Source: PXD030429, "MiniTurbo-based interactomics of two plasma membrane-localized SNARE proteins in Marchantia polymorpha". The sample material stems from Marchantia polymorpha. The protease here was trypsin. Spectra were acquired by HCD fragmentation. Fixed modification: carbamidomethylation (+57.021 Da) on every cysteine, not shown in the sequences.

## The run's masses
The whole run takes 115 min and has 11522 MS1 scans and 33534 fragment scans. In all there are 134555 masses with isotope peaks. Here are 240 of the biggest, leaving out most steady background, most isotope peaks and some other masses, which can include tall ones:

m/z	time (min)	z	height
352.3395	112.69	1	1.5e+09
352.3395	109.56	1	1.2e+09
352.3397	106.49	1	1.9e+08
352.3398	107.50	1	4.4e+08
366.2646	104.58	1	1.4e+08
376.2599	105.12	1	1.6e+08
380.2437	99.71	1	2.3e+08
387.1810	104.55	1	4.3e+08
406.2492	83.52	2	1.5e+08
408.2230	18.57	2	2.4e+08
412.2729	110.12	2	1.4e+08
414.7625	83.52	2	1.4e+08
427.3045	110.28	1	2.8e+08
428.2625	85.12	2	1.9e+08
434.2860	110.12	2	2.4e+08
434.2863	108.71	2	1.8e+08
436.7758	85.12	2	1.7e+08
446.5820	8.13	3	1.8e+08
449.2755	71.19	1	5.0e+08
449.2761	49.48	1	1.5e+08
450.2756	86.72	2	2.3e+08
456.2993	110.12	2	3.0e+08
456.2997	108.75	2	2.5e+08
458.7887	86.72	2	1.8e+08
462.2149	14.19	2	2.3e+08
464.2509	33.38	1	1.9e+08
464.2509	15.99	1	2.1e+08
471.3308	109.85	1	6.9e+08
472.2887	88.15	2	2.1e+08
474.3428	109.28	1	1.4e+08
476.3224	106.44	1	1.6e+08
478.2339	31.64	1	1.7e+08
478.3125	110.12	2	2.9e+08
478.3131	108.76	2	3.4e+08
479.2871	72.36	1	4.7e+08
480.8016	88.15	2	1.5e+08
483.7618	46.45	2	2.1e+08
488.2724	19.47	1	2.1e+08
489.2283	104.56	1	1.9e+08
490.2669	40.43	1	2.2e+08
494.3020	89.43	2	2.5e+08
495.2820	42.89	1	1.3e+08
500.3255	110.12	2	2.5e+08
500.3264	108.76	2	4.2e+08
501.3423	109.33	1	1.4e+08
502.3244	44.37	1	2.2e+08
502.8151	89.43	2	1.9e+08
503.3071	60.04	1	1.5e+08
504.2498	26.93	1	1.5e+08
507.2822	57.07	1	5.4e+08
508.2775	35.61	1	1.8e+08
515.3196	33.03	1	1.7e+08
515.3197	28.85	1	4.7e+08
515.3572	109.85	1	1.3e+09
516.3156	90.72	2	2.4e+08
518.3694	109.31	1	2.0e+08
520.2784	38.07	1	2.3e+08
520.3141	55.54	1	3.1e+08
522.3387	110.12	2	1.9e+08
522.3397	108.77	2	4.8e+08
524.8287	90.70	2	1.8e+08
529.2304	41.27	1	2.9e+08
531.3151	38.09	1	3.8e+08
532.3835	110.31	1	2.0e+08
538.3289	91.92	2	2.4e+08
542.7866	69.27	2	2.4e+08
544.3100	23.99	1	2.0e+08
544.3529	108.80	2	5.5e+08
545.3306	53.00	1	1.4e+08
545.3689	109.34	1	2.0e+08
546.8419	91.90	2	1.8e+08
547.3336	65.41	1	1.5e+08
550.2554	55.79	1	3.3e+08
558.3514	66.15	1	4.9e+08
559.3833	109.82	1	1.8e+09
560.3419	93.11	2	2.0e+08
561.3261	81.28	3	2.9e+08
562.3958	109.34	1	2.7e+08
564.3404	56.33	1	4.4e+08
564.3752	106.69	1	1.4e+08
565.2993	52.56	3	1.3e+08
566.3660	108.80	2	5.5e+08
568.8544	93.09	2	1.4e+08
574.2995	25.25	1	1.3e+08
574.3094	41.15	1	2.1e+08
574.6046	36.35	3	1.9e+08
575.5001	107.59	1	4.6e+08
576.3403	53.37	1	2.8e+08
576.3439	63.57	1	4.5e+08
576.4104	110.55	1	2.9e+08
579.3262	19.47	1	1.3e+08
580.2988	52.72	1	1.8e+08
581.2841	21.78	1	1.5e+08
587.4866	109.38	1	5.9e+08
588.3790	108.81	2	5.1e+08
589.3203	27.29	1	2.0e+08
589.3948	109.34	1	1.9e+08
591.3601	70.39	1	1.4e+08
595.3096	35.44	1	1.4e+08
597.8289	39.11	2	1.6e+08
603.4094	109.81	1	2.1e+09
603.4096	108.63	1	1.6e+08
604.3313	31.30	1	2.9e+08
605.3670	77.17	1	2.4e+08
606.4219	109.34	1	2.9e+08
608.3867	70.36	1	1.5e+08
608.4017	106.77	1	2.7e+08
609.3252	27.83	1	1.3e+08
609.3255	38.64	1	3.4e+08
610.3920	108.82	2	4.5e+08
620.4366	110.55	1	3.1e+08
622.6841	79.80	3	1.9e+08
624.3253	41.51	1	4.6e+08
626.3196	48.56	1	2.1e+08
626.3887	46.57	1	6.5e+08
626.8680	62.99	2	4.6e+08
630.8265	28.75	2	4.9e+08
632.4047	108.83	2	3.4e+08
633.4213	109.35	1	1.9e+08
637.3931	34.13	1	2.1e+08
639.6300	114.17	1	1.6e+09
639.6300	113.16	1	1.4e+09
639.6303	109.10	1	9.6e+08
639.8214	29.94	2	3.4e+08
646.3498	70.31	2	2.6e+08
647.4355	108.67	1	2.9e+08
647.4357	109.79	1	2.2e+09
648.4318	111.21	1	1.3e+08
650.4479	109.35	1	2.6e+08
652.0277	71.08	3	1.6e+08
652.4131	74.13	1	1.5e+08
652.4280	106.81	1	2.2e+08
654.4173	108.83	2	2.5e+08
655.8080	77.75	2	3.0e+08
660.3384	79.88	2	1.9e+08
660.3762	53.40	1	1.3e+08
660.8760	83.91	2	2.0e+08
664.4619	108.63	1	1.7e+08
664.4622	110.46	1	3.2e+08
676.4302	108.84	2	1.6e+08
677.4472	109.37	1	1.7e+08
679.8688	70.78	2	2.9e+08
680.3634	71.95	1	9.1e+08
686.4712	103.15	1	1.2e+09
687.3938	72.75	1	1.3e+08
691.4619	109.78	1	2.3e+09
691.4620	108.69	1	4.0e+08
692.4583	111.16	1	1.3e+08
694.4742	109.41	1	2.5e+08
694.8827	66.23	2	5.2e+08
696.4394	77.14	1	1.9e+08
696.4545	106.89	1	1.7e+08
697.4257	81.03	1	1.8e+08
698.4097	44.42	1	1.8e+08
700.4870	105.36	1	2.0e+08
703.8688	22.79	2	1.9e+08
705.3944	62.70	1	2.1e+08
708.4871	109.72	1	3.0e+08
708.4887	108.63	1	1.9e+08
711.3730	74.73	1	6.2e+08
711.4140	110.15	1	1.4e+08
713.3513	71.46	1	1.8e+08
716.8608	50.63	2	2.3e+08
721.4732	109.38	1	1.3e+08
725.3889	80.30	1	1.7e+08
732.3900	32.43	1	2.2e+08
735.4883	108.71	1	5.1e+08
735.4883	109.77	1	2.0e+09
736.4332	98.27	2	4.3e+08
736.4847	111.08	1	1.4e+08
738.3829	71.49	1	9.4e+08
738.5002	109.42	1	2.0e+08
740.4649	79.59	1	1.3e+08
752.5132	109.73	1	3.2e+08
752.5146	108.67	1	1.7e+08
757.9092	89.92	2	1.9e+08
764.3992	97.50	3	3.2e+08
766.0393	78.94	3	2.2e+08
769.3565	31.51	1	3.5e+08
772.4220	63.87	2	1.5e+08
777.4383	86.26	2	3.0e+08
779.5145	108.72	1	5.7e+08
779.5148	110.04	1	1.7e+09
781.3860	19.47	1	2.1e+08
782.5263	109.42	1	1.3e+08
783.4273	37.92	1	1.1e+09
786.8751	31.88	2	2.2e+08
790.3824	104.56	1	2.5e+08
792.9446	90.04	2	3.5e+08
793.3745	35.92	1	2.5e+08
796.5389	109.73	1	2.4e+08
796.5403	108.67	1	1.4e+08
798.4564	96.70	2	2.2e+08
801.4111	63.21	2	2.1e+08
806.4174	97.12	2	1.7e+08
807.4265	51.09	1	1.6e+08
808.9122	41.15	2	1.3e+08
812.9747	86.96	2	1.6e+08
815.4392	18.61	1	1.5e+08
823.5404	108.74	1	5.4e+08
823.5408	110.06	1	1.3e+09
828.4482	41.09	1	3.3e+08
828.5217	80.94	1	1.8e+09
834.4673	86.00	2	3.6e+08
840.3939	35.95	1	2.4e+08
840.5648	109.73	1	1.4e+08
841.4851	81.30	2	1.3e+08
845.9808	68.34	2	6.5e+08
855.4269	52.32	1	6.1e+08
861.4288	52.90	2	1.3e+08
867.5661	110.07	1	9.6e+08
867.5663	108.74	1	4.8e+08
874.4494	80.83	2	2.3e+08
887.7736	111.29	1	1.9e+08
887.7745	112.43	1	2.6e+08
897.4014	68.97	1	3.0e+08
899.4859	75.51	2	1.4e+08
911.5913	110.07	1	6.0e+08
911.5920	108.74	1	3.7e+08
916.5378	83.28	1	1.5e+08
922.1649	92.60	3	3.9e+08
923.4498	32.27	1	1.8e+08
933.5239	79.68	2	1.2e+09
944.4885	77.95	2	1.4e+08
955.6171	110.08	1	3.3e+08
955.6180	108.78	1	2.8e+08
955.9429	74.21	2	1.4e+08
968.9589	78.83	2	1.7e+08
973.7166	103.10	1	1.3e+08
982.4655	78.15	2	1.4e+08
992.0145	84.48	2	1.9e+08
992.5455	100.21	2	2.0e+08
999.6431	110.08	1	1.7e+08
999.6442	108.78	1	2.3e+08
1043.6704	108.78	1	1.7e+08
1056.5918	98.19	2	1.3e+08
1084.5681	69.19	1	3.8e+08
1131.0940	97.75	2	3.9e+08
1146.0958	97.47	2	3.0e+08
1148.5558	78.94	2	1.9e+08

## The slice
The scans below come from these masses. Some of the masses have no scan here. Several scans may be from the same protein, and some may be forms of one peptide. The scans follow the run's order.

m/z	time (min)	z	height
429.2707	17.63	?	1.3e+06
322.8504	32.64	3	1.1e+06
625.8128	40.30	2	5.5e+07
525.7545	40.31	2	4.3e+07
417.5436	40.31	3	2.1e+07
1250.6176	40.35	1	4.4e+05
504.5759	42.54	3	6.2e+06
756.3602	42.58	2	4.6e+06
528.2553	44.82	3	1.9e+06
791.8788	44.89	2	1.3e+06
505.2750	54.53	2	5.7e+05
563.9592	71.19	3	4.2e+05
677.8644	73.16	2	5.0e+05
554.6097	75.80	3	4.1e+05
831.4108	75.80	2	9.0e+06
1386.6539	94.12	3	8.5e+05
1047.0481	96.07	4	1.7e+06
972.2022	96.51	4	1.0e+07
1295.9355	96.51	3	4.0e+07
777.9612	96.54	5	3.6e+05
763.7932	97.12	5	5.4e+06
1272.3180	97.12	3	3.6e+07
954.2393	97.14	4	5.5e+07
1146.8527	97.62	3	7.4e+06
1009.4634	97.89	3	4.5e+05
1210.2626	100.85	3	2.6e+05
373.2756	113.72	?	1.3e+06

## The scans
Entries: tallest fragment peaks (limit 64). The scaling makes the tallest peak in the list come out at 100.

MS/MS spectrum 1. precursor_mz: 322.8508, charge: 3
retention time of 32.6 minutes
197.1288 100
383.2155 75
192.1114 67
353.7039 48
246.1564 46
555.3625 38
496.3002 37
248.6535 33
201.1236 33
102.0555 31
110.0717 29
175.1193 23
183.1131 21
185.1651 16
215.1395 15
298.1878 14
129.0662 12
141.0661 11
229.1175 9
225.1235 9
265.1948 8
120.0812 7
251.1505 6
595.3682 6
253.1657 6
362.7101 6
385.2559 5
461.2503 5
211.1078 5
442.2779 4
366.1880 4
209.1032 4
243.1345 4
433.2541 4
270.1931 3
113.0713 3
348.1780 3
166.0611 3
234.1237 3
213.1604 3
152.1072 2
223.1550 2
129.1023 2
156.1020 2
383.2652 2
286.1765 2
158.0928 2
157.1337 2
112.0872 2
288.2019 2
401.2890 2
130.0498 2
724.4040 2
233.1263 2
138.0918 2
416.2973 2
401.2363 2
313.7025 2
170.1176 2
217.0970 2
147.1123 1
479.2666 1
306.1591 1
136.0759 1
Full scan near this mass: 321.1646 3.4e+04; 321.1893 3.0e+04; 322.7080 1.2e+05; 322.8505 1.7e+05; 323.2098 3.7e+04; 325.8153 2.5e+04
Rank 1: ELEVIHAR (0.99)
From: a variant or close relative of Chlorophyll a-b binding protein, chloroplastic (AXG93_1527s1090, A0A176WAT8)
Fragment annotation: 102.06 is a1, 110.07 is imm(H), 112.09 is imm(R-NH3), 158.09 is y1-NH3, 175.12 is y1, 185.17 is internal-VI-CO, 192.11 is y3^2+, 201.12 is internal-EV-CO, 209.10 is internal-HA, 211.11 is internal-EV-H2O, 213.16 is internal-VI, 215.14 is a2, 223.16 is internal-IH-CO, 225.12 is b2-H2O, 229.12 is internal-EV, 243.13 is b2, 246.16 is y2, 248.65 is y4^2+, 251.15 is internal-IH, 298.19 is y5^2+, 353.70 is y6-H2O^2+, 362.71 is y6^2+, 366.19 is y3-NH3, 383.22 is y3, 496.30 is y4, 595.37 is y5, 724.40 is y6

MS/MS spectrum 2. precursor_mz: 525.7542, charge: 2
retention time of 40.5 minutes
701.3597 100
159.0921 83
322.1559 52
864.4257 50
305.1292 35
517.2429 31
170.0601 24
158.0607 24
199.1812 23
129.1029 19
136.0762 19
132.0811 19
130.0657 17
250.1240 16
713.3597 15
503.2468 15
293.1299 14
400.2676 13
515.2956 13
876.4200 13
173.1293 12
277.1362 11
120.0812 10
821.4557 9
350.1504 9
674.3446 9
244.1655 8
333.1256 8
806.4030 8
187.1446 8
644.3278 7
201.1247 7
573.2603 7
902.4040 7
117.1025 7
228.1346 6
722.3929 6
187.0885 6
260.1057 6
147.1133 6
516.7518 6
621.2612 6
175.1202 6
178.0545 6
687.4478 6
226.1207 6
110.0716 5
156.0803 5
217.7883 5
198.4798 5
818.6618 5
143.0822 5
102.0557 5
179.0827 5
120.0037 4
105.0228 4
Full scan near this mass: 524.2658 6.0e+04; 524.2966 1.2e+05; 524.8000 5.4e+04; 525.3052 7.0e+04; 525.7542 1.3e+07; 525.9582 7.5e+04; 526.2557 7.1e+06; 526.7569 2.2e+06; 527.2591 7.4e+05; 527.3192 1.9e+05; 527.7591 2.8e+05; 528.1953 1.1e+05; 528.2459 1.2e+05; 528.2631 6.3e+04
Rank 1: WYGEDRPK (0.99)
From: Chlorophyll a-b binding protein, chloroplastic (AXG93_1527s1090, A0A176WAT8)
Fragment annotation: 102.06 is imm(E), 129.10 is y1-H2O, 136.08 is imm(Y), 147.11 is y1, 159.09 is imm(W), 244.17 is y2, 322.16 is a2, 350.15 is b2, 400.27 is y3, 515.30 is y4, 516.75 is precursor-H2O^2+, 517.24 is precursor-NH3^2+, 701.36 is y6, 864.43 is y7

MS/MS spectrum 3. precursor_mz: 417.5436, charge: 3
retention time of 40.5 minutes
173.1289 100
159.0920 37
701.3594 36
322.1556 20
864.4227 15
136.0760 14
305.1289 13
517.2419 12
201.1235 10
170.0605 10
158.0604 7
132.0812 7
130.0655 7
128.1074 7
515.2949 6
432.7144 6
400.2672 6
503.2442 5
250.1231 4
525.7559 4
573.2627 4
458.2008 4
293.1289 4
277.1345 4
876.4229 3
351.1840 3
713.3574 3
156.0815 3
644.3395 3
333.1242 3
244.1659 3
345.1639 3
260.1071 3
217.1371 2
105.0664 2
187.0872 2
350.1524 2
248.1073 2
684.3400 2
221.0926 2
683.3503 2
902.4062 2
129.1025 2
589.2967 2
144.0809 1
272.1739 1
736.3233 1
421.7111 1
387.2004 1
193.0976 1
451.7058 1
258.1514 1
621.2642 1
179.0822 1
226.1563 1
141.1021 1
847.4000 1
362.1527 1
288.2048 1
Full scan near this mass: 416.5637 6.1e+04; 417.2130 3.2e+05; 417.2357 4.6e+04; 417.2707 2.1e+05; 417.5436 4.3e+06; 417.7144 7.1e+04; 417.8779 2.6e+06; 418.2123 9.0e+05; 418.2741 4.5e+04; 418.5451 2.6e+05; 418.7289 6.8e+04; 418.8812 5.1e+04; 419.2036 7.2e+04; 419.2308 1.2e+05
Against scan 2, the neutral mass is about 200.12 Da heavier. The two peak together, so the shorter may have broken off the longer in the ion source. Shared peaks include scan 2's y2, y3, y4, y6 and y7.
Rank 1: SIWYGEDRPK (0.99)
From: Chlorophyll a-b binding protein, chloroplastic (AXG93_1527s1090, A0A176WAT8)
Fragment annotation: 129.10 is y1-H2O, 136.08 is imm(Y), 159.09 is imm(W), 173.13 is a2, 193.10 is internal-YG-CO, 201.12 is b2, 221.09 is internal-YG, 226.16 is y2-H2O, 244.17 is y2, 258.15 is y4^2+, 322.16 is internal-WY-CO, 350.15 is internal-WY, 351.18 is y6^2+, 387.20 is b3, 400.27 is y3, 432.71 is y7^2+, 458.20 is internal-GEDR, 515.29 is y4, 517.24 is y8-NH3^2+, 525.76 is y8^2+, 644.34 is y5, 683.35 is y6-H2O, 701.36 is y6, 847.40 is y7-NH3, 864.42 is y7

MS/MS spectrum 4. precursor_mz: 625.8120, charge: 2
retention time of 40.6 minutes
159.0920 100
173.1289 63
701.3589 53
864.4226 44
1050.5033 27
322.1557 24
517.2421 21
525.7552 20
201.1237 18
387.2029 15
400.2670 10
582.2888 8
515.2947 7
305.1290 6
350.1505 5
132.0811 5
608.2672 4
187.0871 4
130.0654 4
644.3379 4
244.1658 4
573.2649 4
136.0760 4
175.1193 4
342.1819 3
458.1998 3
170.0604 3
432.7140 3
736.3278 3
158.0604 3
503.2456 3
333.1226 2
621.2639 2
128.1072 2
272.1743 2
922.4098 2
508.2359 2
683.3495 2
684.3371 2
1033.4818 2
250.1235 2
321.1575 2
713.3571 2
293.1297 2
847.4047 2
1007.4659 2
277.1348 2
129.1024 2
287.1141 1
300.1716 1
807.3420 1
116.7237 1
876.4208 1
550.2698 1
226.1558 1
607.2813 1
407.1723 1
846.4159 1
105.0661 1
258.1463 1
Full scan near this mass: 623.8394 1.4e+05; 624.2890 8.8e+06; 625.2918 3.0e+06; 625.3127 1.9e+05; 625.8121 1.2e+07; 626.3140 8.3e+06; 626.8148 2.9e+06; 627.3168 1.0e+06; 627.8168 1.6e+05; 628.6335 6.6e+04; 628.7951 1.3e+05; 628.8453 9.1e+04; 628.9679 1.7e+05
The same neutral mass as scan 3, at another charge and at about the same time. The peaks in common include scan 3's y2, y3, y4, y5, y6, y7, y7^2+ and y8^2+.
Rank 1: SIWYGEDRPK (0.99)
From: Chlorophyll a-b binding protein, chloroplastic (AXG93_1527s1090, A0A176WAT8)
Fragment annotation: 129.10 is y1-H2O, 136.08 is imm(Y), 159.09 is imm(W), 173.13 is a2, 201.12 is b2, 226.16 is y2-H2O, 244.17 is y2, 272.17 is internal-IW-CO, 300.17 is internal-IW, 322.16 is internal-WY-CO, 342.18 is y6-H2O^2+, 350.15 is internal-WY, 387.20 is b3, 400.27 is y3, 407.17 is internal-WYG, 432.71 is y7^2+, 458.20 is internal-GEDR, 515.29 is y4, 517.24 is y8-NH3^2+, 525.76 is y8^2+, 550.27 is b4, 644.34 is y5, 683.35 is y6-H2O, 684.34 is y6-NH3, 701.36 is y6, 736.33 is b6, 846.42 is y7-H2O, 864.42 is y7, 1007.47 is b8, 1033.48 is y8-NH3, 1050.50 is y8

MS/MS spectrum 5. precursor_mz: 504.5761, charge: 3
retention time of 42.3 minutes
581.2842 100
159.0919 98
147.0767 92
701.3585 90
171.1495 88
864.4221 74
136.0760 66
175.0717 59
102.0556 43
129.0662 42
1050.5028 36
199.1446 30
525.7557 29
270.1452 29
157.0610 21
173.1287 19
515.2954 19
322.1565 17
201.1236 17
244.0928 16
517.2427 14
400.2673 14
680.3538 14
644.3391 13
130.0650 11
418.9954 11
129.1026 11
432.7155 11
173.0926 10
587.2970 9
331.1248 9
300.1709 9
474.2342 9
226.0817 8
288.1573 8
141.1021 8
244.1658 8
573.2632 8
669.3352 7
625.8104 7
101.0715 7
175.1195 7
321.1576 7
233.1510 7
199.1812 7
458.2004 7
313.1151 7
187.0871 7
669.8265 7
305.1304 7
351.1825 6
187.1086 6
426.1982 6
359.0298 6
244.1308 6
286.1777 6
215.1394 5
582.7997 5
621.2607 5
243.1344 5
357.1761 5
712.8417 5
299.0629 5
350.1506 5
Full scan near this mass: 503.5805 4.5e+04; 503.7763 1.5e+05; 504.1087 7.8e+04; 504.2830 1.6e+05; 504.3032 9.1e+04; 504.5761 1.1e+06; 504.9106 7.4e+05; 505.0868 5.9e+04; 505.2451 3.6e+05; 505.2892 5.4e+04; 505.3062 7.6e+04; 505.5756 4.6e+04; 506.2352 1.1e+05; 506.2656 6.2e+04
Against scan 4, this peptide measures about 261.10 Da heavier. The peaks in common include scan 4's y3, y4, y5, y6, y7, y7^2+, y8 and y8^2+.
Rank 1: SSSSIWYGEDRPK (0.99)
From: a variant or close relative of Chlorophyll a-b binding protein, chloroplastic (AXG93_1527s1090, A0A176WAT8)
Fragment annotation: 102.06 is imm(E), 129.10 is y1-H2O, 136.08 is imm(Y), 147.08 is a2, 157.06 is b2-H2O, 159.09 is imm(W), 173.13 is internal-SI-CO, 175.07 is b2, 201.12 is internal-SI, 244.09 is b3-H2O, 244.17 is y2, 270.15 is internal-SSI-H2O, 288.16 is internal-SSI, 300.17 is internal-IW, 322.16 is internal-WY-CO, 331.12 is b4-H2O, 350.15 is internal-WY, 351.18 is y6^2+, 400.27 is y3, 432.72 is y7^2+, 458.20 is internal-GEDR, 474.23 is internal-SSIW, 515.30 is y4, 517.24 is y8-NH3^2+, 525.76 is y8^2+, 625.81 is y10^2+, 644.34 is y5, 669.34 is y11^2+, 701.36 is y6, 712.84 is y12^2+, 864.42 is y7, 1050.50 is y8

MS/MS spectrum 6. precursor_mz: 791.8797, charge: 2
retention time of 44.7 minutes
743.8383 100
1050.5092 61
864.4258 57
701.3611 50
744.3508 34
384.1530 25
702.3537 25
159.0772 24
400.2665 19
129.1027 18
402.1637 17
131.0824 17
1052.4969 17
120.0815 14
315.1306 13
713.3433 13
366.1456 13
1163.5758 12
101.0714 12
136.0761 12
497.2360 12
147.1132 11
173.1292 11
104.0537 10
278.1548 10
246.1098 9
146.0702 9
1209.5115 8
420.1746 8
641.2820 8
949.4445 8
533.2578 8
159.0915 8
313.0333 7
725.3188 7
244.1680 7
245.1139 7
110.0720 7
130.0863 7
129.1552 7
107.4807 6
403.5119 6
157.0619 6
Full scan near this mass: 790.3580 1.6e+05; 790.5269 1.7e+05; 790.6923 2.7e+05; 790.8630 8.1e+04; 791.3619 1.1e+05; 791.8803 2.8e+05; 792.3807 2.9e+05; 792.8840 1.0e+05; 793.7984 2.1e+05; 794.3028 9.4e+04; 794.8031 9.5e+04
Compared with scan 4, this peptide measures about 332.14 Da heavier. Shared peaks include scan 4's y2, y3, y6, y7 and y8. Shifted by that mass: scan 4's b2 to 533.26 (b6 here).
Rank 1: SASSSIWYGEDRPK (0.99)
From: a variant or close relative of Chlorophyll a-b binding protein, chloroplastic (AXG93_1527s1090, A0A176WAT8)
Fragment annotation: 129.10 is y1-H2O, 130.09 is y1-NH3, 131.08 is a2, 136.08 is imm(Y), 147.11 is y1, 159.08 is b2, 159.09 is imm(W), 244.17 is y2, 246.11 is b3, 315.13 is b4-H2O, 400.27 is y3, 402.16 is b5-H2O, 420.17 is b5, 533.26 is b6, 701.36 is y6, 864.43 is y7, 1050.51 is y8, 1163.58 is y9

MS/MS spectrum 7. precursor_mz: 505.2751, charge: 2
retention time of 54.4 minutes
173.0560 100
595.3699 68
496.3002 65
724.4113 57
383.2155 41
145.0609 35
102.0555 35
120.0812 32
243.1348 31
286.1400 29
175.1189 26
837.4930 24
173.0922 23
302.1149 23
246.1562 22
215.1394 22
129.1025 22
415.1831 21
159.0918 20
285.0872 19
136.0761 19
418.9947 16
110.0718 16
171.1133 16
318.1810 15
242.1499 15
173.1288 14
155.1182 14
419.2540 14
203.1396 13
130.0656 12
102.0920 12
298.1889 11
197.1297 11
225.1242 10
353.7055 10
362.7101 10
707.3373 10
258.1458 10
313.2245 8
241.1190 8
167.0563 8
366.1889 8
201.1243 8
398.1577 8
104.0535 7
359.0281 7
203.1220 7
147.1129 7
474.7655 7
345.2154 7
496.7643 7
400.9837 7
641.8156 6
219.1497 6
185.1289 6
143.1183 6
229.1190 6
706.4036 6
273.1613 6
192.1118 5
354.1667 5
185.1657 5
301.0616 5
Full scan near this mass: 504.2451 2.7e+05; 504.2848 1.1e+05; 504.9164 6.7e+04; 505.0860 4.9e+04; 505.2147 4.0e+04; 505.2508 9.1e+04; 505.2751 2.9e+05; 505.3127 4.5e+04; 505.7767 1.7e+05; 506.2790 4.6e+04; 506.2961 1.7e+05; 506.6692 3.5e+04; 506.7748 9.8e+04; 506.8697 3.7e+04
Against scan 1, the neutral mass is about 43.01 Da heavier. Shared peaks include that scan's y1, y2, y3, y4, y5, y5^2+, y6 and y6^2+. Moved by the same mass: scan 1's b2 to 286.14.
Rank 1: [Carbamyl]-ELEVIHAR (0.90)
From: a variant or close relative of Chlorophyll a-b binding protein, chloroplastic (AXG93_1527s1090, A0A176WAT8)
Fragment annotation: 102.06 is imm(E), 110.07 is imm(H), 145.06 is a1, 173.06 is b1, 175.12 is y1, 201.12 is internal-EV-CO, 215.14 is internal-LE-CO, 225.12 is internal-LE-H2O, 229.12 is internal-EV, 243.13 is internal-LE, 246.16 is y2, 258.15 is a2, 286.14 is b2, 298.19 is y5^2+, 353.71 is y6-H2O^2+, 362.71 is y6^2+, 366.19 is y3-NH3, 383.22 is y3, 415.18 is b3, 419.25 is y7^2+, 496.30 is y4, 496.76 is precursor-NH3^2+, 595.37 is y5, 706.40 is y6-H2O, 724.41 is y6, 837.49 is y7

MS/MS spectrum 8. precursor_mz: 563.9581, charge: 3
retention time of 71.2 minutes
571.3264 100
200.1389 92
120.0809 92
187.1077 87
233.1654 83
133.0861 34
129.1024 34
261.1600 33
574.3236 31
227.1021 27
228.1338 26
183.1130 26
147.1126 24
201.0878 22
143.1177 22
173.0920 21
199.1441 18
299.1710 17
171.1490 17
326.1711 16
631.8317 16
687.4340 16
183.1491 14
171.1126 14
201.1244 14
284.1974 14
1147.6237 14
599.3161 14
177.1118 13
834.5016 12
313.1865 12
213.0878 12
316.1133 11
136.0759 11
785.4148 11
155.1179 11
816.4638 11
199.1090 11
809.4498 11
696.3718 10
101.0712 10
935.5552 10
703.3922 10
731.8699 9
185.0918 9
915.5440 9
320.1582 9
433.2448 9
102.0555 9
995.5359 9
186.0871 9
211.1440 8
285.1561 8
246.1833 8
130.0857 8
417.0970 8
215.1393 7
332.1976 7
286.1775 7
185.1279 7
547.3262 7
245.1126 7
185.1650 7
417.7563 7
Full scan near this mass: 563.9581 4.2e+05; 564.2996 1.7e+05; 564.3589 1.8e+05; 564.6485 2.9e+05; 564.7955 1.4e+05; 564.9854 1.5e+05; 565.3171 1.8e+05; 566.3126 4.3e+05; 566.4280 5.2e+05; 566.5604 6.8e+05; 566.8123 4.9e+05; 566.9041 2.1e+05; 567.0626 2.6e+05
Rank 1: NLAEDPDTFAELKVK (0.90)
From: Chlorophyll a-b binding protein, chloroplastic (AXG93_1527s1090, A0A176WAT8)
Fragment annotation: 102.06 is imm(E), 120.08 is imm(F), 129.10 is y1-H2O, 130.09 is y1-NH3, 147.11 is y1, 200.14 is a2, 228.13 is b2, 246.18 is y2, 299.17 is b3, 316.11 is internal-AED, 320.16 is internal-TFA, 417.76 is y7^2+, 574.32 is y10^2+, 631.83 is y11^2+, 687.43 is y6, 731.87 is y13^2+, 834.50 is y7, 935.56 is y8, 1147.62 is y10

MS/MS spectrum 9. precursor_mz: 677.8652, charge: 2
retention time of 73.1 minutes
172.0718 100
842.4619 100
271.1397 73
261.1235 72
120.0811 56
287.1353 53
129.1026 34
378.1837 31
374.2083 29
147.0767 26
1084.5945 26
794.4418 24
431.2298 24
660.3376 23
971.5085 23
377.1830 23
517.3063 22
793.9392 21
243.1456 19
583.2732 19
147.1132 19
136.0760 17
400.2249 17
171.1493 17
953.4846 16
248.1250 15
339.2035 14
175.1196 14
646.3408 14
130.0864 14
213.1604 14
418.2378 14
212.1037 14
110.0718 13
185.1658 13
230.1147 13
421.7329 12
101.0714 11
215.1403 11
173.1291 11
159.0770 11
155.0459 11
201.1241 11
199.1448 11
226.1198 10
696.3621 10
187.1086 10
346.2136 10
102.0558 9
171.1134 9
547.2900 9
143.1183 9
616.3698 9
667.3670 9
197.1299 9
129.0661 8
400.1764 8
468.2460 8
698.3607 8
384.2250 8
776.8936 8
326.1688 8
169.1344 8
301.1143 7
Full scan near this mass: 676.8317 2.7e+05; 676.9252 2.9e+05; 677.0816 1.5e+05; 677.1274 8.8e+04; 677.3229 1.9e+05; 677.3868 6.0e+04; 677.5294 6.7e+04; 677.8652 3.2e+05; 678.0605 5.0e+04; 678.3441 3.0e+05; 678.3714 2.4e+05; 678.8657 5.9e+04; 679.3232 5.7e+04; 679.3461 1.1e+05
Rank 1: GNVLEPVEQELK (0.99)
From: Uncharacterized protein (AXG93_4280s1090, A0A176WLM3)
Fragment annotation: 101.07 is imm(Q), 102.06 is imm(E), 129.10 is y1-H2O, 130.09 is y1-NH3, 147.11 is y1, 155.05 is b2-NH3, 172.07 is b2, 243.15 is a3, 271.14 is b3, 326.17 is internal-EPV, 384.23 is b4, 421.73 is y7^2+, 517.31 is y4, 583.27 is internal-PVEQE, 646.34 is y5, 696.36 is internal-PVEQEL, 842.46 is y7, 953.48 is y8-H2O, 971.51 is y8, 1084.59 is y9

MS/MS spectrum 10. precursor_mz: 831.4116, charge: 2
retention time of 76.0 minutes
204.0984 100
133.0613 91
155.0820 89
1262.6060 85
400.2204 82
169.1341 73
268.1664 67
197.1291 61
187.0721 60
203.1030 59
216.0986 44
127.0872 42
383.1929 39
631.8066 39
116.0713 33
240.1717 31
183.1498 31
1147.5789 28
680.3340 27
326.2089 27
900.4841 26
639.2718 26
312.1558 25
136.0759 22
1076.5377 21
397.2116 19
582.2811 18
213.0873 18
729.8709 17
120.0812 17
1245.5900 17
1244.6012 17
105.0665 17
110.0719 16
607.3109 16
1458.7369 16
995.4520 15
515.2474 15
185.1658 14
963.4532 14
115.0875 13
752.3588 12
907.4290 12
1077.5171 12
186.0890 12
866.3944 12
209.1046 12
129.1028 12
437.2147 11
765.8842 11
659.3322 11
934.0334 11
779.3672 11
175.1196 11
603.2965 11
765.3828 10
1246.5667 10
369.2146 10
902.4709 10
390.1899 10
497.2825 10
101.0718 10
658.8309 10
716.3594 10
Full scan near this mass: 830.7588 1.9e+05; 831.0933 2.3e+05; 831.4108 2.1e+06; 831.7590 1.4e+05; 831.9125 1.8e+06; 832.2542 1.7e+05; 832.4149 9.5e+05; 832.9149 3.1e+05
Rank 1: GPIENLSDHLADPVAN (0.99)
From: Chlorophyll a-b binding protein, chloroplastic (AXG93_1527s1090, A0A176WAT8)
Fragment annotation: 110.07 is imm(H), 127.09 is a2, 133.06 is y1, 155.08 is b2, 169.13 is internal-PV-CO, 186.09 is y2-H2O, 187.07 is y2-NH3, 197.13 is internal-PV, 204.10 is y2, 213.09 is internal-DP, 240.17 is a3, 268.17 is b3, 312.16 is internal-DPV, 369.21 is a4, 383.19 is y4-NH3, 397.21 is b4, 400.22 is y4, 437.21 is internal-DHLA, 515.25 is y5, 607.31 is b6-NH3, 631.81 is b12^2+, 680.33 is b13^2+, 729.87 is b14^2+, 765.38 is b15^2+, 765.88 is b15^2+ iso1, 963.45 is b9, 1076.54 is b10, 1147.58 is b11, 1244.60 is b12-H2O, 1245.59 is b12-NH3, 1262.61 is b12, 1458.74 is b14

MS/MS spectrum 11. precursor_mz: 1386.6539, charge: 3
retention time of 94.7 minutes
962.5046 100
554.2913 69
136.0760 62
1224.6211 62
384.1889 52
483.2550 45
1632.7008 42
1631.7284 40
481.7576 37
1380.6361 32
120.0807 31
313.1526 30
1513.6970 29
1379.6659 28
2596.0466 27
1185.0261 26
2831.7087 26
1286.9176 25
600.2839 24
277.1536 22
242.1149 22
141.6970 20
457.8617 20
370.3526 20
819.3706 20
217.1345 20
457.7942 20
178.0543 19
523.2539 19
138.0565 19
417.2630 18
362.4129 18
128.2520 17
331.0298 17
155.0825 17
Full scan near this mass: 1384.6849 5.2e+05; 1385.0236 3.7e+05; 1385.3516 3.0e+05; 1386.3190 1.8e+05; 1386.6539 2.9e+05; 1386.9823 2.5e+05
Rank 1: YLGPFSGATPSYLTGEFPGDYGWDTAGLSADPETFAKNR selected as M+2 (0.60)
From: Chlorophyll a-b binding protein, chloroplastic (AXG93_1527s1090, A0A176WAT8), if the peptide is right
Fragment annotation: 120.08 is imm(F), 136.08 is imm(Y), 277.15 is b2, 417.26 is y3, 481.76 is y8^2+, 962.50 is y8, 1631.73 is y30^2+

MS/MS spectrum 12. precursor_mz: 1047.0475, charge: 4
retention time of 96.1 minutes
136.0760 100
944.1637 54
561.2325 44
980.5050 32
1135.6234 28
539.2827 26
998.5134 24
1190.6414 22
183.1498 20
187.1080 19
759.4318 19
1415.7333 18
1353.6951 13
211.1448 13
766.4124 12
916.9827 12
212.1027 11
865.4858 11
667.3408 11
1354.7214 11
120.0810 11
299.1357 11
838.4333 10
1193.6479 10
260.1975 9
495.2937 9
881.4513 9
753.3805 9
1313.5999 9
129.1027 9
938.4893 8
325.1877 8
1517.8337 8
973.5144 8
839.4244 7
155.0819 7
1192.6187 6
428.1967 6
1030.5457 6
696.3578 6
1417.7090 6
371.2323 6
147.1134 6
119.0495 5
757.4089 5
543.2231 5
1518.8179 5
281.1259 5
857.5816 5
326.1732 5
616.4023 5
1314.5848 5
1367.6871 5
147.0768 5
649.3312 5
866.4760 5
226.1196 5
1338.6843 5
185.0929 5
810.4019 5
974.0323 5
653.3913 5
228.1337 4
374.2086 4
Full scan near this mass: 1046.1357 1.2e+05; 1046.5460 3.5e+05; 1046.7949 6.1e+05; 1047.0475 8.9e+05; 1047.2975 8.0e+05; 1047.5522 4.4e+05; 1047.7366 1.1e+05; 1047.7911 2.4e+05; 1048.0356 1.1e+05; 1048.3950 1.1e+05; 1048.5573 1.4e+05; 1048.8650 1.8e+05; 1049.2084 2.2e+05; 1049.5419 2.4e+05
Rank 1: VAGGPLGDVVDPIYPGGSFDPLNLAEDPDTFAELKVKELK selected as M+2 (0.99)
From: Chlorophyll a-b binding protein, chloroplastic (AXG93_1527s1090, A0A176WAT8)
Fragment annotation: 120.08 is imm(F), 129.10 is y1-H2O, 136.08 is imm(Y), 147.11 is y1, 155.08 is internal-GP, 183.15 is internal-PL-CO, 211.14 is internal-PL, 212.10 is internal-GGP, 228.13 is b3, 260.20 is y2, 299.14 is internal-PGGS, 325.19 is internal-PLN, 326.17 is internal-DPI, 371.23 is y3-H2O, 374.21 is internal-PIY, 495.29 is b6, 561.23 is internal-PGGSFD, 616.40 is y5, 649.33 is b8-H2O, 653.39 is y11^2+, 667.34 is b8, 757.41 is y20^3+, 759.43 is y13^2+, 766.41 is b9, 857.58 is y7, 865.49 is b10, 881.45 is y15^2+, 916.98 is y16^2+, 944.16 is y26^3+, 973.51 is y17^2+, 980.51 is b11, 998.51 is y27^3+, 1030.55 is y18^2+, 1135.62 is y20^2+, 1190.64 is b13, 1338.68 is y24^2+, 1353.70 is b14, 1415.73 is y26^2+, 1517.83 is y13

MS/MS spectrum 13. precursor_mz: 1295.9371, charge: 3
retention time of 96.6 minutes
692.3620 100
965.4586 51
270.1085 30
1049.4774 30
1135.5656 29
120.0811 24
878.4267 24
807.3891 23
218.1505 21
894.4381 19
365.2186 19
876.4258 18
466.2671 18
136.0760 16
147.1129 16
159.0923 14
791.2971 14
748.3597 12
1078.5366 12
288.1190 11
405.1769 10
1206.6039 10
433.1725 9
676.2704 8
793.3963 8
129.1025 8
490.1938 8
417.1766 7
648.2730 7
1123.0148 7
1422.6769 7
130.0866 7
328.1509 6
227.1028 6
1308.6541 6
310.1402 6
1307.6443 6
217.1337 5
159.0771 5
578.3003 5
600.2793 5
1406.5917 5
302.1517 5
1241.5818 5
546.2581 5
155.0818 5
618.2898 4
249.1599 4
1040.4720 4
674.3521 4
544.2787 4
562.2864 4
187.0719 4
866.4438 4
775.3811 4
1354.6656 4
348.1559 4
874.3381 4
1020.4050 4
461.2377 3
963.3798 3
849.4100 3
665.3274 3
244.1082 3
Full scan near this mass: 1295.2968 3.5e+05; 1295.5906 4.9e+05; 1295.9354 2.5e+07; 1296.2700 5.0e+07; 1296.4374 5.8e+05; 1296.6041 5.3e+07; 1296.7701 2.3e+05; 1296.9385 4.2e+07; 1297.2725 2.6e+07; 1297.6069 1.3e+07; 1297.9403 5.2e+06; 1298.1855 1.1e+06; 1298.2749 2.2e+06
Rank 1: YLGPFSGATPSYLTGEFPGDYGWDTAGLSADPETFAK (0.99)
From: Chlorophyll a-b binding protein, chloroplastic (AXG93_1527s1090, A0A176WAT8)
Fragment annotation: 120.08 is imm(F), 129.10 is y1-H2O, 130.09 is y1-NH3, 136.08 is imm(Y), 147.11 is y1, 155.08 is internal-GP, 159.08 is internal-TG, 159.09 is imm(W), 187.07 is internal-GE, 218.15 is y2, 227.10 is internal-PE, 244.11 is internal-GW, 249.16 is a2, 270.11 is internal-PGD, 288.12 is internal-TGE, 302.15 is internal-GPF, 310.14 is internal-PET-H2O, 328.15 is internal-PET, 348.16 is internal-PSY, 365.22 is y3, 417.18 is internal-FPGD, 433.17 is internal-PGDY, 461.24 is internal-PSYL, 466.27 is y4, 490.19 is internal-PGDYG, 546.26 is internal-PETFA, 562.29 is internal-PSYLT, 578.30 is b5, 665.33 is b6, 674.35 is y6-H2O, 676.27 is internal-PGDYGW, 692.36 is y6, 775.38 is b8-H2O, 793.40 is b8, 807.39 is y7, 866.44 is a9, 876.43 is b9-H2O, 878.43 is y8, 894.44 is b9, 965.46 is y9, 1040.47 is y20-H2O^2+, 1049.48 is y20^2+, 1123.01 is y21^2+, 1135.57 is y11, 1206.60 is y12, 1241.58 is b12, 1307.64 is y13, 1308.65 is y13 iso1, 1354.67 is b13, 1422.68 is y14

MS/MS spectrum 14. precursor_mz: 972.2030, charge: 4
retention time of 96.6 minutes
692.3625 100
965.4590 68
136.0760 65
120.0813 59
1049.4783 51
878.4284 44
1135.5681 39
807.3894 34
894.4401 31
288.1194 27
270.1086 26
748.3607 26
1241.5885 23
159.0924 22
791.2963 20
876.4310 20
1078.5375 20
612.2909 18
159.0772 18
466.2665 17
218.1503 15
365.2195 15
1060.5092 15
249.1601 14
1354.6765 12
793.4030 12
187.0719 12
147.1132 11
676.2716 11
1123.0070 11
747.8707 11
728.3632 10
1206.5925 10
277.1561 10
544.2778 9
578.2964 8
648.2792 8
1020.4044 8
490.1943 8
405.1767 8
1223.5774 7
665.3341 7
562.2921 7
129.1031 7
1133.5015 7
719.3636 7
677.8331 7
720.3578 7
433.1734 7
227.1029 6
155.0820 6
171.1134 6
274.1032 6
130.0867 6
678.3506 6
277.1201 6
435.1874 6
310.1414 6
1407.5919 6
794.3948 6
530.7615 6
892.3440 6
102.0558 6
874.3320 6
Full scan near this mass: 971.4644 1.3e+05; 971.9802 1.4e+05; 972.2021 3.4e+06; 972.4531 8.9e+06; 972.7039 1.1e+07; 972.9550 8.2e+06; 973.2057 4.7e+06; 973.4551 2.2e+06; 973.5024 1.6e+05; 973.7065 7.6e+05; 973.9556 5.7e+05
Same neutral mass as scan 13, in a different charge state and at about the same time. Shared peaks include scan 13's y6, y7, y8, y9, y11, y12, y20^2+ and y21^2+.
Rank 1: YLGPFSGATPSYLTGEFPGDYGWDTAGLSADPETFAK (0.99)
From: Chlorophyll a-b binding protein, chloroplastic (AXG93_1527s1090, A0A176WAT8)
Fragment annotation: 102.06 is imm(E), 120.08 is imm(F), 129.10 is y1-H2O, 130.09 is y1-NH3, 136.08 is imm(Y), 147.11 is y1, 155.08 is internal-GP, 159.08 is internal-TG, 159.09 is imm(W), 171.11 is internal-LG, 187.07 is internal-GE, 218.15 is y2, 227.10 is internal-PE, 249.16 is a2, 270.11 is internal-PGD, 274.10 is internal-SAD, 277.12 is internal-EF, 277.16 is b2, 288.12 is internal-TGE, 365.22 is y3, 433.17 is internal-PGDY, 435.19 is internal-TGEF, 466.27 is y4, 490.19 is internal-PGDYG, 562.29 is internal-PSYLT, 578.30 is b5, 665.33 is b6, 676.27 is internal-PGDYGW, 692.36 is y6, 807.39 is y7, 876.43 is b9-H2O, 878.43 is y8, 894.44 is b9, 965.46 is y9, 1049.48 is y20^2+, 1060.51 is b11-H2O, 1123.01 is y21^2+, 1135.57 is y11, 1206.59 is y12, 1223.58 is b12-H2O, 1241.59 is b12, 1354.68 is b13

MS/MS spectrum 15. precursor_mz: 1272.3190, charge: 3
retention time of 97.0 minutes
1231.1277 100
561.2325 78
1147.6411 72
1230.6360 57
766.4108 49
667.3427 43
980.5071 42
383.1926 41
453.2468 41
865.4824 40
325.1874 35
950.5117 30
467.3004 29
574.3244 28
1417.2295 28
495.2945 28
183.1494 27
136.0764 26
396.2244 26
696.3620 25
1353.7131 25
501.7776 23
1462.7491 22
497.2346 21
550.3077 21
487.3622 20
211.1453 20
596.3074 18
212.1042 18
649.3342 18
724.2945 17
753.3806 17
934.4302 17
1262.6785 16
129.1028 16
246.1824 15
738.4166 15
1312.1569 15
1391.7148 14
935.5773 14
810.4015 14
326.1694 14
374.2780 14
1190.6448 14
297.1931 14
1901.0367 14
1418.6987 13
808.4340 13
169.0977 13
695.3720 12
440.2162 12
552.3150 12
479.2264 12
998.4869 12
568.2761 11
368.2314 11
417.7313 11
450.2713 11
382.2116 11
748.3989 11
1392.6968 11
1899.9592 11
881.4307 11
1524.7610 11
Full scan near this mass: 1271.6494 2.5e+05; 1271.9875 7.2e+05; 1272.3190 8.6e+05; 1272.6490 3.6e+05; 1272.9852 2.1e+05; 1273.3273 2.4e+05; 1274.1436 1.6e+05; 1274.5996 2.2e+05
Rank 1: VAGGPLGDVVDPIYPGGSFDPLNLAEDPDTFAELKVK selected as M+2 (0.90)
From: Chlorophyll a-b binding protein, chloroplastic (AXG93_1527s1090, A0A176WAT8)
Fragment annotation: 129.10 is y1-H2O, 136.08 is imm(Y), 183.15 is internal-PL-CO, 211.15 is internal-PL, 212.10 is internal-GGP, 246.18 is y2, 325.19 is internal-PLN, 374.28 is y3, 382.21 is b5, 383.19 is internal-PLGD, 440.22 is internal-DPLN, 467.30 is a6, 487.36 is y4, 495.29 is b6, 552.32 is b7, 561.23 is internal-PGGSFD, 574.32 is y10^2+, 649.33 is b8-H2O, 667.34 is b8, 696.36 is y12^2+, 738.42 is a9, 748.40 is b9-H2O, 766.41 is b9, 865.48 is b10, 950.51 is y17^2+, 980.51 is b11, 1147.64 is y10, 1190.64 is b13, 1230.64 is y23^2+, 1231.13 is y23^2+ iso1, 1262.68 is y11, 1312.16 is y24^2+, 1353.71 is b14, 1391.71 is y12, 1417.23 is y26^2+, 1462.75 is y13

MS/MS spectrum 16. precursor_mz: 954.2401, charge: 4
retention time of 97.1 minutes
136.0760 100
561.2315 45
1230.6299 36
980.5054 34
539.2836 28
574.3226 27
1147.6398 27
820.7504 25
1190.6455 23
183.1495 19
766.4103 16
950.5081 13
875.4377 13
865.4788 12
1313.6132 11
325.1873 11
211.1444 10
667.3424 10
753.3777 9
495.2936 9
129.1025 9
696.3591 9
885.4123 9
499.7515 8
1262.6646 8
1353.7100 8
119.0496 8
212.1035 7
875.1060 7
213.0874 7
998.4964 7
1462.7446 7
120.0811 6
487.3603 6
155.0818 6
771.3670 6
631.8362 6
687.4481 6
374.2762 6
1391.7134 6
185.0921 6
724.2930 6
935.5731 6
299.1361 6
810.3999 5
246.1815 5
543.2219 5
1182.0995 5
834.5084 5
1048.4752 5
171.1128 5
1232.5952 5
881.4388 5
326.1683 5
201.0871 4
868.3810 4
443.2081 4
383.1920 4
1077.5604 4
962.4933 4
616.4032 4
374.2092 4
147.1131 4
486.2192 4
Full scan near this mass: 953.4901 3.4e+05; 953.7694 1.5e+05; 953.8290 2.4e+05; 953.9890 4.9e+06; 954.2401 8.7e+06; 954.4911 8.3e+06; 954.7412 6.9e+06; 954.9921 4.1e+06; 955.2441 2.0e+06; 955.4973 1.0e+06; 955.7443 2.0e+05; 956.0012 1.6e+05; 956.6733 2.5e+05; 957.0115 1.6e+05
Rank 1: VAGGPLGDVVDPIYPGGSFDPLNLAEDPDTFAELKVK selected as M+1 (0.99)
From: Chlorophyll a-b binding protein, chloroplastic (AXG93_1527s1090, A0A176WAT8)
Fragment annotation: 120.08 is imm(F), 129.10 is y1-H2O, 136.08 is imm(Y), 147.11 is y1, 155.08 is internal-GP, 171.11 is b2, 183.15 is internal-PL-CO, 185.09 is internal-DP-CO, 201.09 is internal-AE, 211.14 is internal-PL, 212.10 is internal-GGP, 213.09 is internal-DP, 246.18 is y2, 299.14 is internal-PGGS, 325.19 is internal-PLN, 374.21 is internal-PIY, 374.28 is y3, 383.19 is internal-PLGD, 487.36 is y4, 495.29 is b6, 561.23 is internal-PGGSFD, 574.32 is y10^2+, 616.40 is y5, 631.84 is y11^2+, 667.34 is b8, 687.45 is y6, 696.36 is y12^2+, 766.41 is b9, 820.75 is y23^3+, 834.51 is y7, 865.48 is b10, 875.11 is y24^3+, 875.44 is y24^3+ iso1, 950.51 is y17^2+, 962.49 is b11-H2O, 980.51 is b11, 1077.56 is b12, 1147.64 is y10, 1182.10 is y22^2+, 1190.65 is b13, 1230.63 is y23^2+, 1262.66 is y11, 1353.71 is b14, 1391.71 is y12, 1462.74 is y13

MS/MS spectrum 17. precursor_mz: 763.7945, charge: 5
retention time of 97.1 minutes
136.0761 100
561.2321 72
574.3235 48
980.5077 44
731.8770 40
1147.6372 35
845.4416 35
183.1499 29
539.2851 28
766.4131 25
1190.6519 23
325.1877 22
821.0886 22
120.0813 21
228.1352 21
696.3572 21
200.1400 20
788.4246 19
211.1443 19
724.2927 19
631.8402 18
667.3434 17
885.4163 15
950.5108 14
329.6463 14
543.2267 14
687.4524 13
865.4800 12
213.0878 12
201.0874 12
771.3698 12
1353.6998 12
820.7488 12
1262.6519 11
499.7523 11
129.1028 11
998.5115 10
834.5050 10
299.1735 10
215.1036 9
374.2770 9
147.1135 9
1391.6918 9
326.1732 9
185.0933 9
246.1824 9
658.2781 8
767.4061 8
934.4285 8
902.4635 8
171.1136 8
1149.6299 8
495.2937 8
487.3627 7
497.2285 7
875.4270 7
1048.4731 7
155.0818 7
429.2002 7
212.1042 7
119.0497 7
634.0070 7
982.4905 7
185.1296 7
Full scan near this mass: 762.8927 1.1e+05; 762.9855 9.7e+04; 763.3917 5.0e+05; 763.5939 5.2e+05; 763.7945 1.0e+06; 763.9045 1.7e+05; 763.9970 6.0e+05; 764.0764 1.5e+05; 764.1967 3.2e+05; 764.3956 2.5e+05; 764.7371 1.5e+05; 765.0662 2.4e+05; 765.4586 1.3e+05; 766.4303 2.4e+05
Rank 1: VAGGPLGDVVDPIYPGGSFDPLNLAEDPDTFAELKVK selected as M+2 (0.99)
From: Chlorophyll a-b binding protein, chloroplastic (AXG93_1527s1090, A0A176WAT8)
Fragment annotation: 120.08 is imm(F), 129.10 is y1-H2O, 136.08 is imm(Y), 147.11 is y1, 155.08 is internal-GP, 171.11 is b2, 183.15 is internal-PL-CO, 185.09 is internal-DP-CO, 185.13 is internal-LA, 200.14 is a3, 201.09 is internal-AE, 211.14 is internal-PL, 212.10 is internal-GGP, 213.09 is internal-DP, 215.10 is internal-DV, 228.14 is b3, 246.18 is y2, 299.17 is internal-NLA, 325.19 is internal-PLN, 326.17 is internal-DPI, 374.28 is y3, 429.20 is internal-DVVD, 487.36 is y4, 495.29 is b6, 561.23 is internal-PGGSFD, 574.32 is y10^2+, 631.84 is y11^2+, 634.01 is y17^3+, 667.34 is b8, 696.36 is y12^2+, 731.88 is y13^2+, 766.41 is b9, 788.42 is y14^2+, 820.75 is y23^3+, 821.09 is y23^3+ iso1, 834.51 is y7, 845.44 is y15^2+, 865.48 is b10, 950.51 is y17^2+, 980.51 is b11, 1147.64 is y10, 1190.65 is b13, 1353.70 is b14

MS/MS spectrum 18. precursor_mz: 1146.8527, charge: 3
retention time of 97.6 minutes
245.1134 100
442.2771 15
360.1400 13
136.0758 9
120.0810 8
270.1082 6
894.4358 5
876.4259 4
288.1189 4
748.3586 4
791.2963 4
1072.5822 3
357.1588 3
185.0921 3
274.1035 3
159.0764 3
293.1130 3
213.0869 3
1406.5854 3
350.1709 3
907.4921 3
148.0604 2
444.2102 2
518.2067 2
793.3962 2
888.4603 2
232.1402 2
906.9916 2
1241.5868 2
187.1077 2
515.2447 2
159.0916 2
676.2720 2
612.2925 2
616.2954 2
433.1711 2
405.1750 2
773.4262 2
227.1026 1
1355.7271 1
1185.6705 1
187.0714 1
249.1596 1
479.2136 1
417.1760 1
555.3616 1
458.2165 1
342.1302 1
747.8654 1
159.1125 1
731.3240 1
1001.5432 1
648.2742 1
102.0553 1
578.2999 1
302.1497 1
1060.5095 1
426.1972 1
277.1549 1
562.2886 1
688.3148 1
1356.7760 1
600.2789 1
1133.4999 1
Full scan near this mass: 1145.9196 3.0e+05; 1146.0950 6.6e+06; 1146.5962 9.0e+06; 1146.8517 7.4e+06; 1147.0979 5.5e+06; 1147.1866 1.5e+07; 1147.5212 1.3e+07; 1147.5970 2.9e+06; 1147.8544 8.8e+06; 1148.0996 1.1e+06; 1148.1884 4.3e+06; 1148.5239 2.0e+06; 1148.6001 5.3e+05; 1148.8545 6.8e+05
Relative to scan 14, the neutral mass is about 447.25 Da lighter. The peaks in common include scan 14's b2, b5, b9 and b12. Moved by the same mass: that scan's y6 to 245.11 (y2 here), y7 to 360.14 (y3 here), y9 to 518.21 (y5 here), y11 to 688.31 (y7 here).
Rank 1: YLGPFSGATPSYLTGEFPGDYGWDTAGLSADPE (0.90)
From: Chlorophyll a-b binding protein, chloroplastic (AXG93_1527s1090, A0A176WAT8)
Fragment annotation: 102.06 is imm(E), 120.08 is imm(F), 136.08 is imm(Y), 148.06 is y1, 159.08 is internal-TG, 159.09 is imm(W), 185.09 is internal-PS, 187.07 is internal-GE, 213.09 is internal-DP, 227.10 is y2-H2O, 245.11 is y2, 249.16 is a2, 270.11 is internal-PGD, 274.10 is internal-SAD, 277.15 is b2, 288.12 is internal-TGE, 302.15 is internal-GPF, 342.13 is y3-H2O, 360.14 is y3, 417.18 is internal-FPGD, 433.17 is internal-PGDY, 518.21 is y5, 562.29 is internal-PSYLT, 578.30 is b5, 676.27 is internal-PGDYGW, 688.31 is y7, 876.43 is b9-H2O, 894.44 is b9, 1060.51 is b11-H2O, 1241.59 is b12

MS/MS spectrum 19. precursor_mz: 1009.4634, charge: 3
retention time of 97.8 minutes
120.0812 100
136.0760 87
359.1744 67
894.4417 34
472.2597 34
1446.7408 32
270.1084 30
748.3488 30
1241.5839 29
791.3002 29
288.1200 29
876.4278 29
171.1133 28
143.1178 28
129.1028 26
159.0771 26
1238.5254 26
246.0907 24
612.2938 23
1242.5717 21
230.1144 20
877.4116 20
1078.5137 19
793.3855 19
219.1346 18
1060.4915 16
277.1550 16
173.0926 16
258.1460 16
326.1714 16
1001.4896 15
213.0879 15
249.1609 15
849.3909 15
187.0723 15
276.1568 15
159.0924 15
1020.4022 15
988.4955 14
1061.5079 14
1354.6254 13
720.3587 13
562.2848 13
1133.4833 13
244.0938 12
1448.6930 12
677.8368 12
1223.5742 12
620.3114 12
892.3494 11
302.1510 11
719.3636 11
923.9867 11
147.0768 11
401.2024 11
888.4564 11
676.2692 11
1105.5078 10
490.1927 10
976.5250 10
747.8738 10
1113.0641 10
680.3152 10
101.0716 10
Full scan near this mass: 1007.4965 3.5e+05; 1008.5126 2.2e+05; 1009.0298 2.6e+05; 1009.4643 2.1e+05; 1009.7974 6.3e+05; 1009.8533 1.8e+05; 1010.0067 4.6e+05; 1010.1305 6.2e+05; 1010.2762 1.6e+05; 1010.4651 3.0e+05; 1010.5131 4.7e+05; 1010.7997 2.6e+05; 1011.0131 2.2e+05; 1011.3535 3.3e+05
Compared with scan 18, this peptide measures about 412.17 Da lighter. Shared peaks include that scan's b2, b9 and b12.
Rank 1: YLGPFSGATPSYLTGEFPGDYGWDTAGLS (0.90)
From: Chlorophyll a-b binding protein, chloroplastic (AXG93_1527s1090, A0A176WAT8)
Fragment annotation: 120.08 is imm(F), 136.08 is imm(Y), 159.09 is imm(W), 219.13 is y2, 230.11 is internal-GAT, 249.16 is a2, 258.15 is y3-H2O, 270.11 is internal-PGD, 276.16 is y3, 277.16 is b2, 288.12 is internal-TGE, 302.15 is internal-GPF, 401.20 is internal-LTGE, 490.19 is internal-PGDYG, 562.28 is internal-PSYLT, 676.27 is internal-PGDYGW, 793.39 is b8, 876.43 is b9-H2O, 894.44 is b9, 1060.49 is b11-H2O, 1078.51 is b11, 1223.57 is b12-H2O, 1238.53 is y12, 1241.58 is b12

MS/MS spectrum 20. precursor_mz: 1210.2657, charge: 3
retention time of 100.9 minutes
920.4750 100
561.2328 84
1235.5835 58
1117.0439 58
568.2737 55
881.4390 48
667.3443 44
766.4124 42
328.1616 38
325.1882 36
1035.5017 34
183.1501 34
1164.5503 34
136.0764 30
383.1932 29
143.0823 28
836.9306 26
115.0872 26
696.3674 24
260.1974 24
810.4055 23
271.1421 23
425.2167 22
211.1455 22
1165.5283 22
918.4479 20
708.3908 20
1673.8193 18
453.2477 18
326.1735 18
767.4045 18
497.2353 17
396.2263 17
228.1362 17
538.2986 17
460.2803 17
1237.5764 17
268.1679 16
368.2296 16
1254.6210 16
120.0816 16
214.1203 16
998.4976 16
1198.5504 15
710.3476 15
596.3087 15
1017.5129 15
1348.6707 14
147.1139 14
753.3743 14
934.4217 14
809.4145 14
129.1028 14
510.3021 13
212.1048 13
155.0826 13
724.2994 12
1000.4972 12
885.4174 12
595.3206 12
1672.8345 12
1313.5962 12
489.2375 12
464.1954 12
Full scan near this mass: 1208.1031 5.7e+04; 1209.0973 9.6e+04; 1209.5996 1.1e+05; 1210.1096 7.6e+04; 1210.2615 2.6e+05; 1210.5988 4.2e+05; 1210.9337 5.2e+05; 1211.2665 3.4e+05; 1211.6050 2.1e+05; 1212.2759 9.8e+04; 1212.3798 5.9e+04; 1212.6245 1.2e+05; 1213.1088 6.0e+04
Rank 1: VAGGPLGEVSDPIYPGGQFDPLNLAEDPDTFAELK (0.90)
From: a variant or close relative of Chlorophyll a-b binding protein, chloroplastic (AXG93_1527s1090, A0A176WAT8)
Fragment annotation: 120.08 is imm(F), 129.10 is y1-H2O, 136.08 is imm(Y), 147.11 is y1, 212.10 is internal-GGP, 228.14 is b3, 260.20 is y2, 268.17 is internal-GPL, 325.19 is internal-PLN, 326.17 is internal-DPI, 460.28 is y4, 489.24 is internal-DPIY, 708.39 is y6, 836.93 is y15^2+, 920.48 is y8, 1035.50 is y9, 1164.55 is y10, 1235.58 is y11, 1348.67 is y12, 1672.83 is y15

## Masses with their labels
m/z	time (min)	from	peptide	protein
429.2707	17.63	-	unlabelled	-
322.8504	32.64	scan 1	ELEVIHAR	a variant or close relative of Chlorophyll a-b binding protein, chloroplastic (A0A176WAT8)
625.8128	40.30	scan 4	SIWYGEDRPK	Chlorophyll a-b binding protein, chloroplastic (A0A176WAT8)
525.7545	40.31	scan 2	WYGEDRPK	Chlorophyll a-b binding protein, chloroplastic (A0A176WAT8)
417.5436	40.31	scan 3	SIWYGEDRPK	Chlorophyll a-b binding protein, chloroplastic (A0A176WAT8)
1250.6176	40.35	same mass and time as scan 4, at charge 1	SIWYGEDRPK	Chlorophyll a-b binding protein, chloroplastic (A0A176WAT8)
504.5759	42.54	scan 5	SSSSIWYGEDRPK	a variant or close relative of Chlorophyll a-b binding protein, chloroplastic (A0A176WAT8)
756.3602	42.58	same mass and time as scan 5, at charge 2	SSSSIWYGEDRPK	a variant or close relative of Chlorophyll a-b binding protein, chloroplastic (A0A176WAT8)
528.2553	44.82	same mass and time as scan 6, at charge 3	SASSSIWYGEDRPK	a variant or close relative of Chlorophyll a-b binding protein, chloroplastic (A0A176WAT8)
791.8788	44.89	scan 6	SASSSIWYGEDRPK	a variant or close relative of Chlorophyll a-b binding protein, chloroplastic (A0A176WAT8)
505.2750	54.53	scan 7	[Carbamyl]-ELEVIHAR	a variant or close relative of Chlorophyll a-b binding protein, chloroplastic (A0A176WAT8)
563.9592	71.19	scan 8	NLAEDPDTFAELKVK	Chlorophyll a-b binding protein, chloroplastic (A0A176WAT8)
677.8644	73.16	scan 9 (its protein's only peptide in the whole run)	GNVLEPVEQELK	Uncharacterized protein (A0A176WLM3) (rests on one peptide)
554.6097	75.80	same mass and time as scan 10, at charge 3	GPIENLSDHLADPVAN	Chlorophyll a-b binding protein, chloroplastic (A0A176WAT8)
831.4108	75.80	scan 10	GPIENLSDHLADPVAN	Chlorophyll a-b binding protein, chloroplastic (A0A176WAT8)
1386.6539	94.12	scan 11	YLGPFSGATPSYLTGEFPGDYGWDTAGLSADPETFAKNR selected as M+2 (uncertain)	Chlorophyll a-b binding protein, chloroplastic (A0A176WAT8), if the peptide is right
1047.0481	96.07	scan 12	VAGGPLGDVVDPIYPGGSFDPLNLAEDPDTFAELKVKELK selected as M+2	Chlorophyll a-b binding protein, chloroplastic (A0A176WAT8)
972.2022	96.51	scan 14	YLGPFSGATPSYLTGEFPGDYGWDTAGLSADPETFAK	Chlorophyll a-b binding protein, chloroplastic (A0A176WAT8)
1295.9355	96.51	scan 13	YLGPFSGATPSYLTGEFPGDYGWDTAGLSADPETFAK	Chlorophyll a-b binding protein, chloroplastic (A0A176WAT8)
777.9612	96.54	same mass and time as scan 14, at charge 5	YLGPFSGATPSYLTGEFPGDYGWDTAGLSADPETFAK	Chlorophyll a-b binding protein, chloroplastic (A0A176WAT8)
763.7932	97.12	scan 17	VAGGPLGDVVDPIYPGGSFDPLNLAEDPDTFAELKVK selected as M+2	Chlorophyll a-b binding protein, chloroplastic (A0A176WAT8)
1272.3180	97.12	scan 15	VAGGPLGDVVDPIYPGGSFDPLNLAEDPDTFAELKVK selected as M+2	Chlorophyll a-b binding protein, chloroplastic (A0A176WAT8)
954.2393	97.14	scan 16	VAGGPLGDVVDPIYPGGSFDPLNLAEDPDTFAELKVK selected as M+1	Chlorophyll a-b binding protein, chloroplastic (A0A176WAT8)
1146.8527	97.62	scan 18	YLGPFSGATPSYLTGEFPGDYGWDTAGLSADPE	Chlorophyll a-b binding protein, chloroplastic (A0A176WAT8)
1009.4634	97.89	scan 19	YLGPFSGATPSYLTGEFPGDYGWDTAGLS	Chlorophyll a-b binding protein, chloroplastic (A0A176WAT8)
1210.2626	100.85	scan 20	VAGGPLGEVSDPIYPGGQFDPLNLAEDPDTFAELK	a variant or close relative of Chlorophyll a-b binding protein, chloroplastic (A0A176WAT8)
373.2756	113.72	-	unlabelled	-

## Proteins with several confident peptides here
- Scans 1, 2, 3, 4, 5, 6, 7, 8, 10, 12, 13, 14, 15, 16, 17, 18, 19 and 20: 13 peptides of Chlorophyll a-b binding protein, chloroplastic (AXG93_1527s1090, A0A176WAT8) or of its close relatives. Scan 11 may belong here too.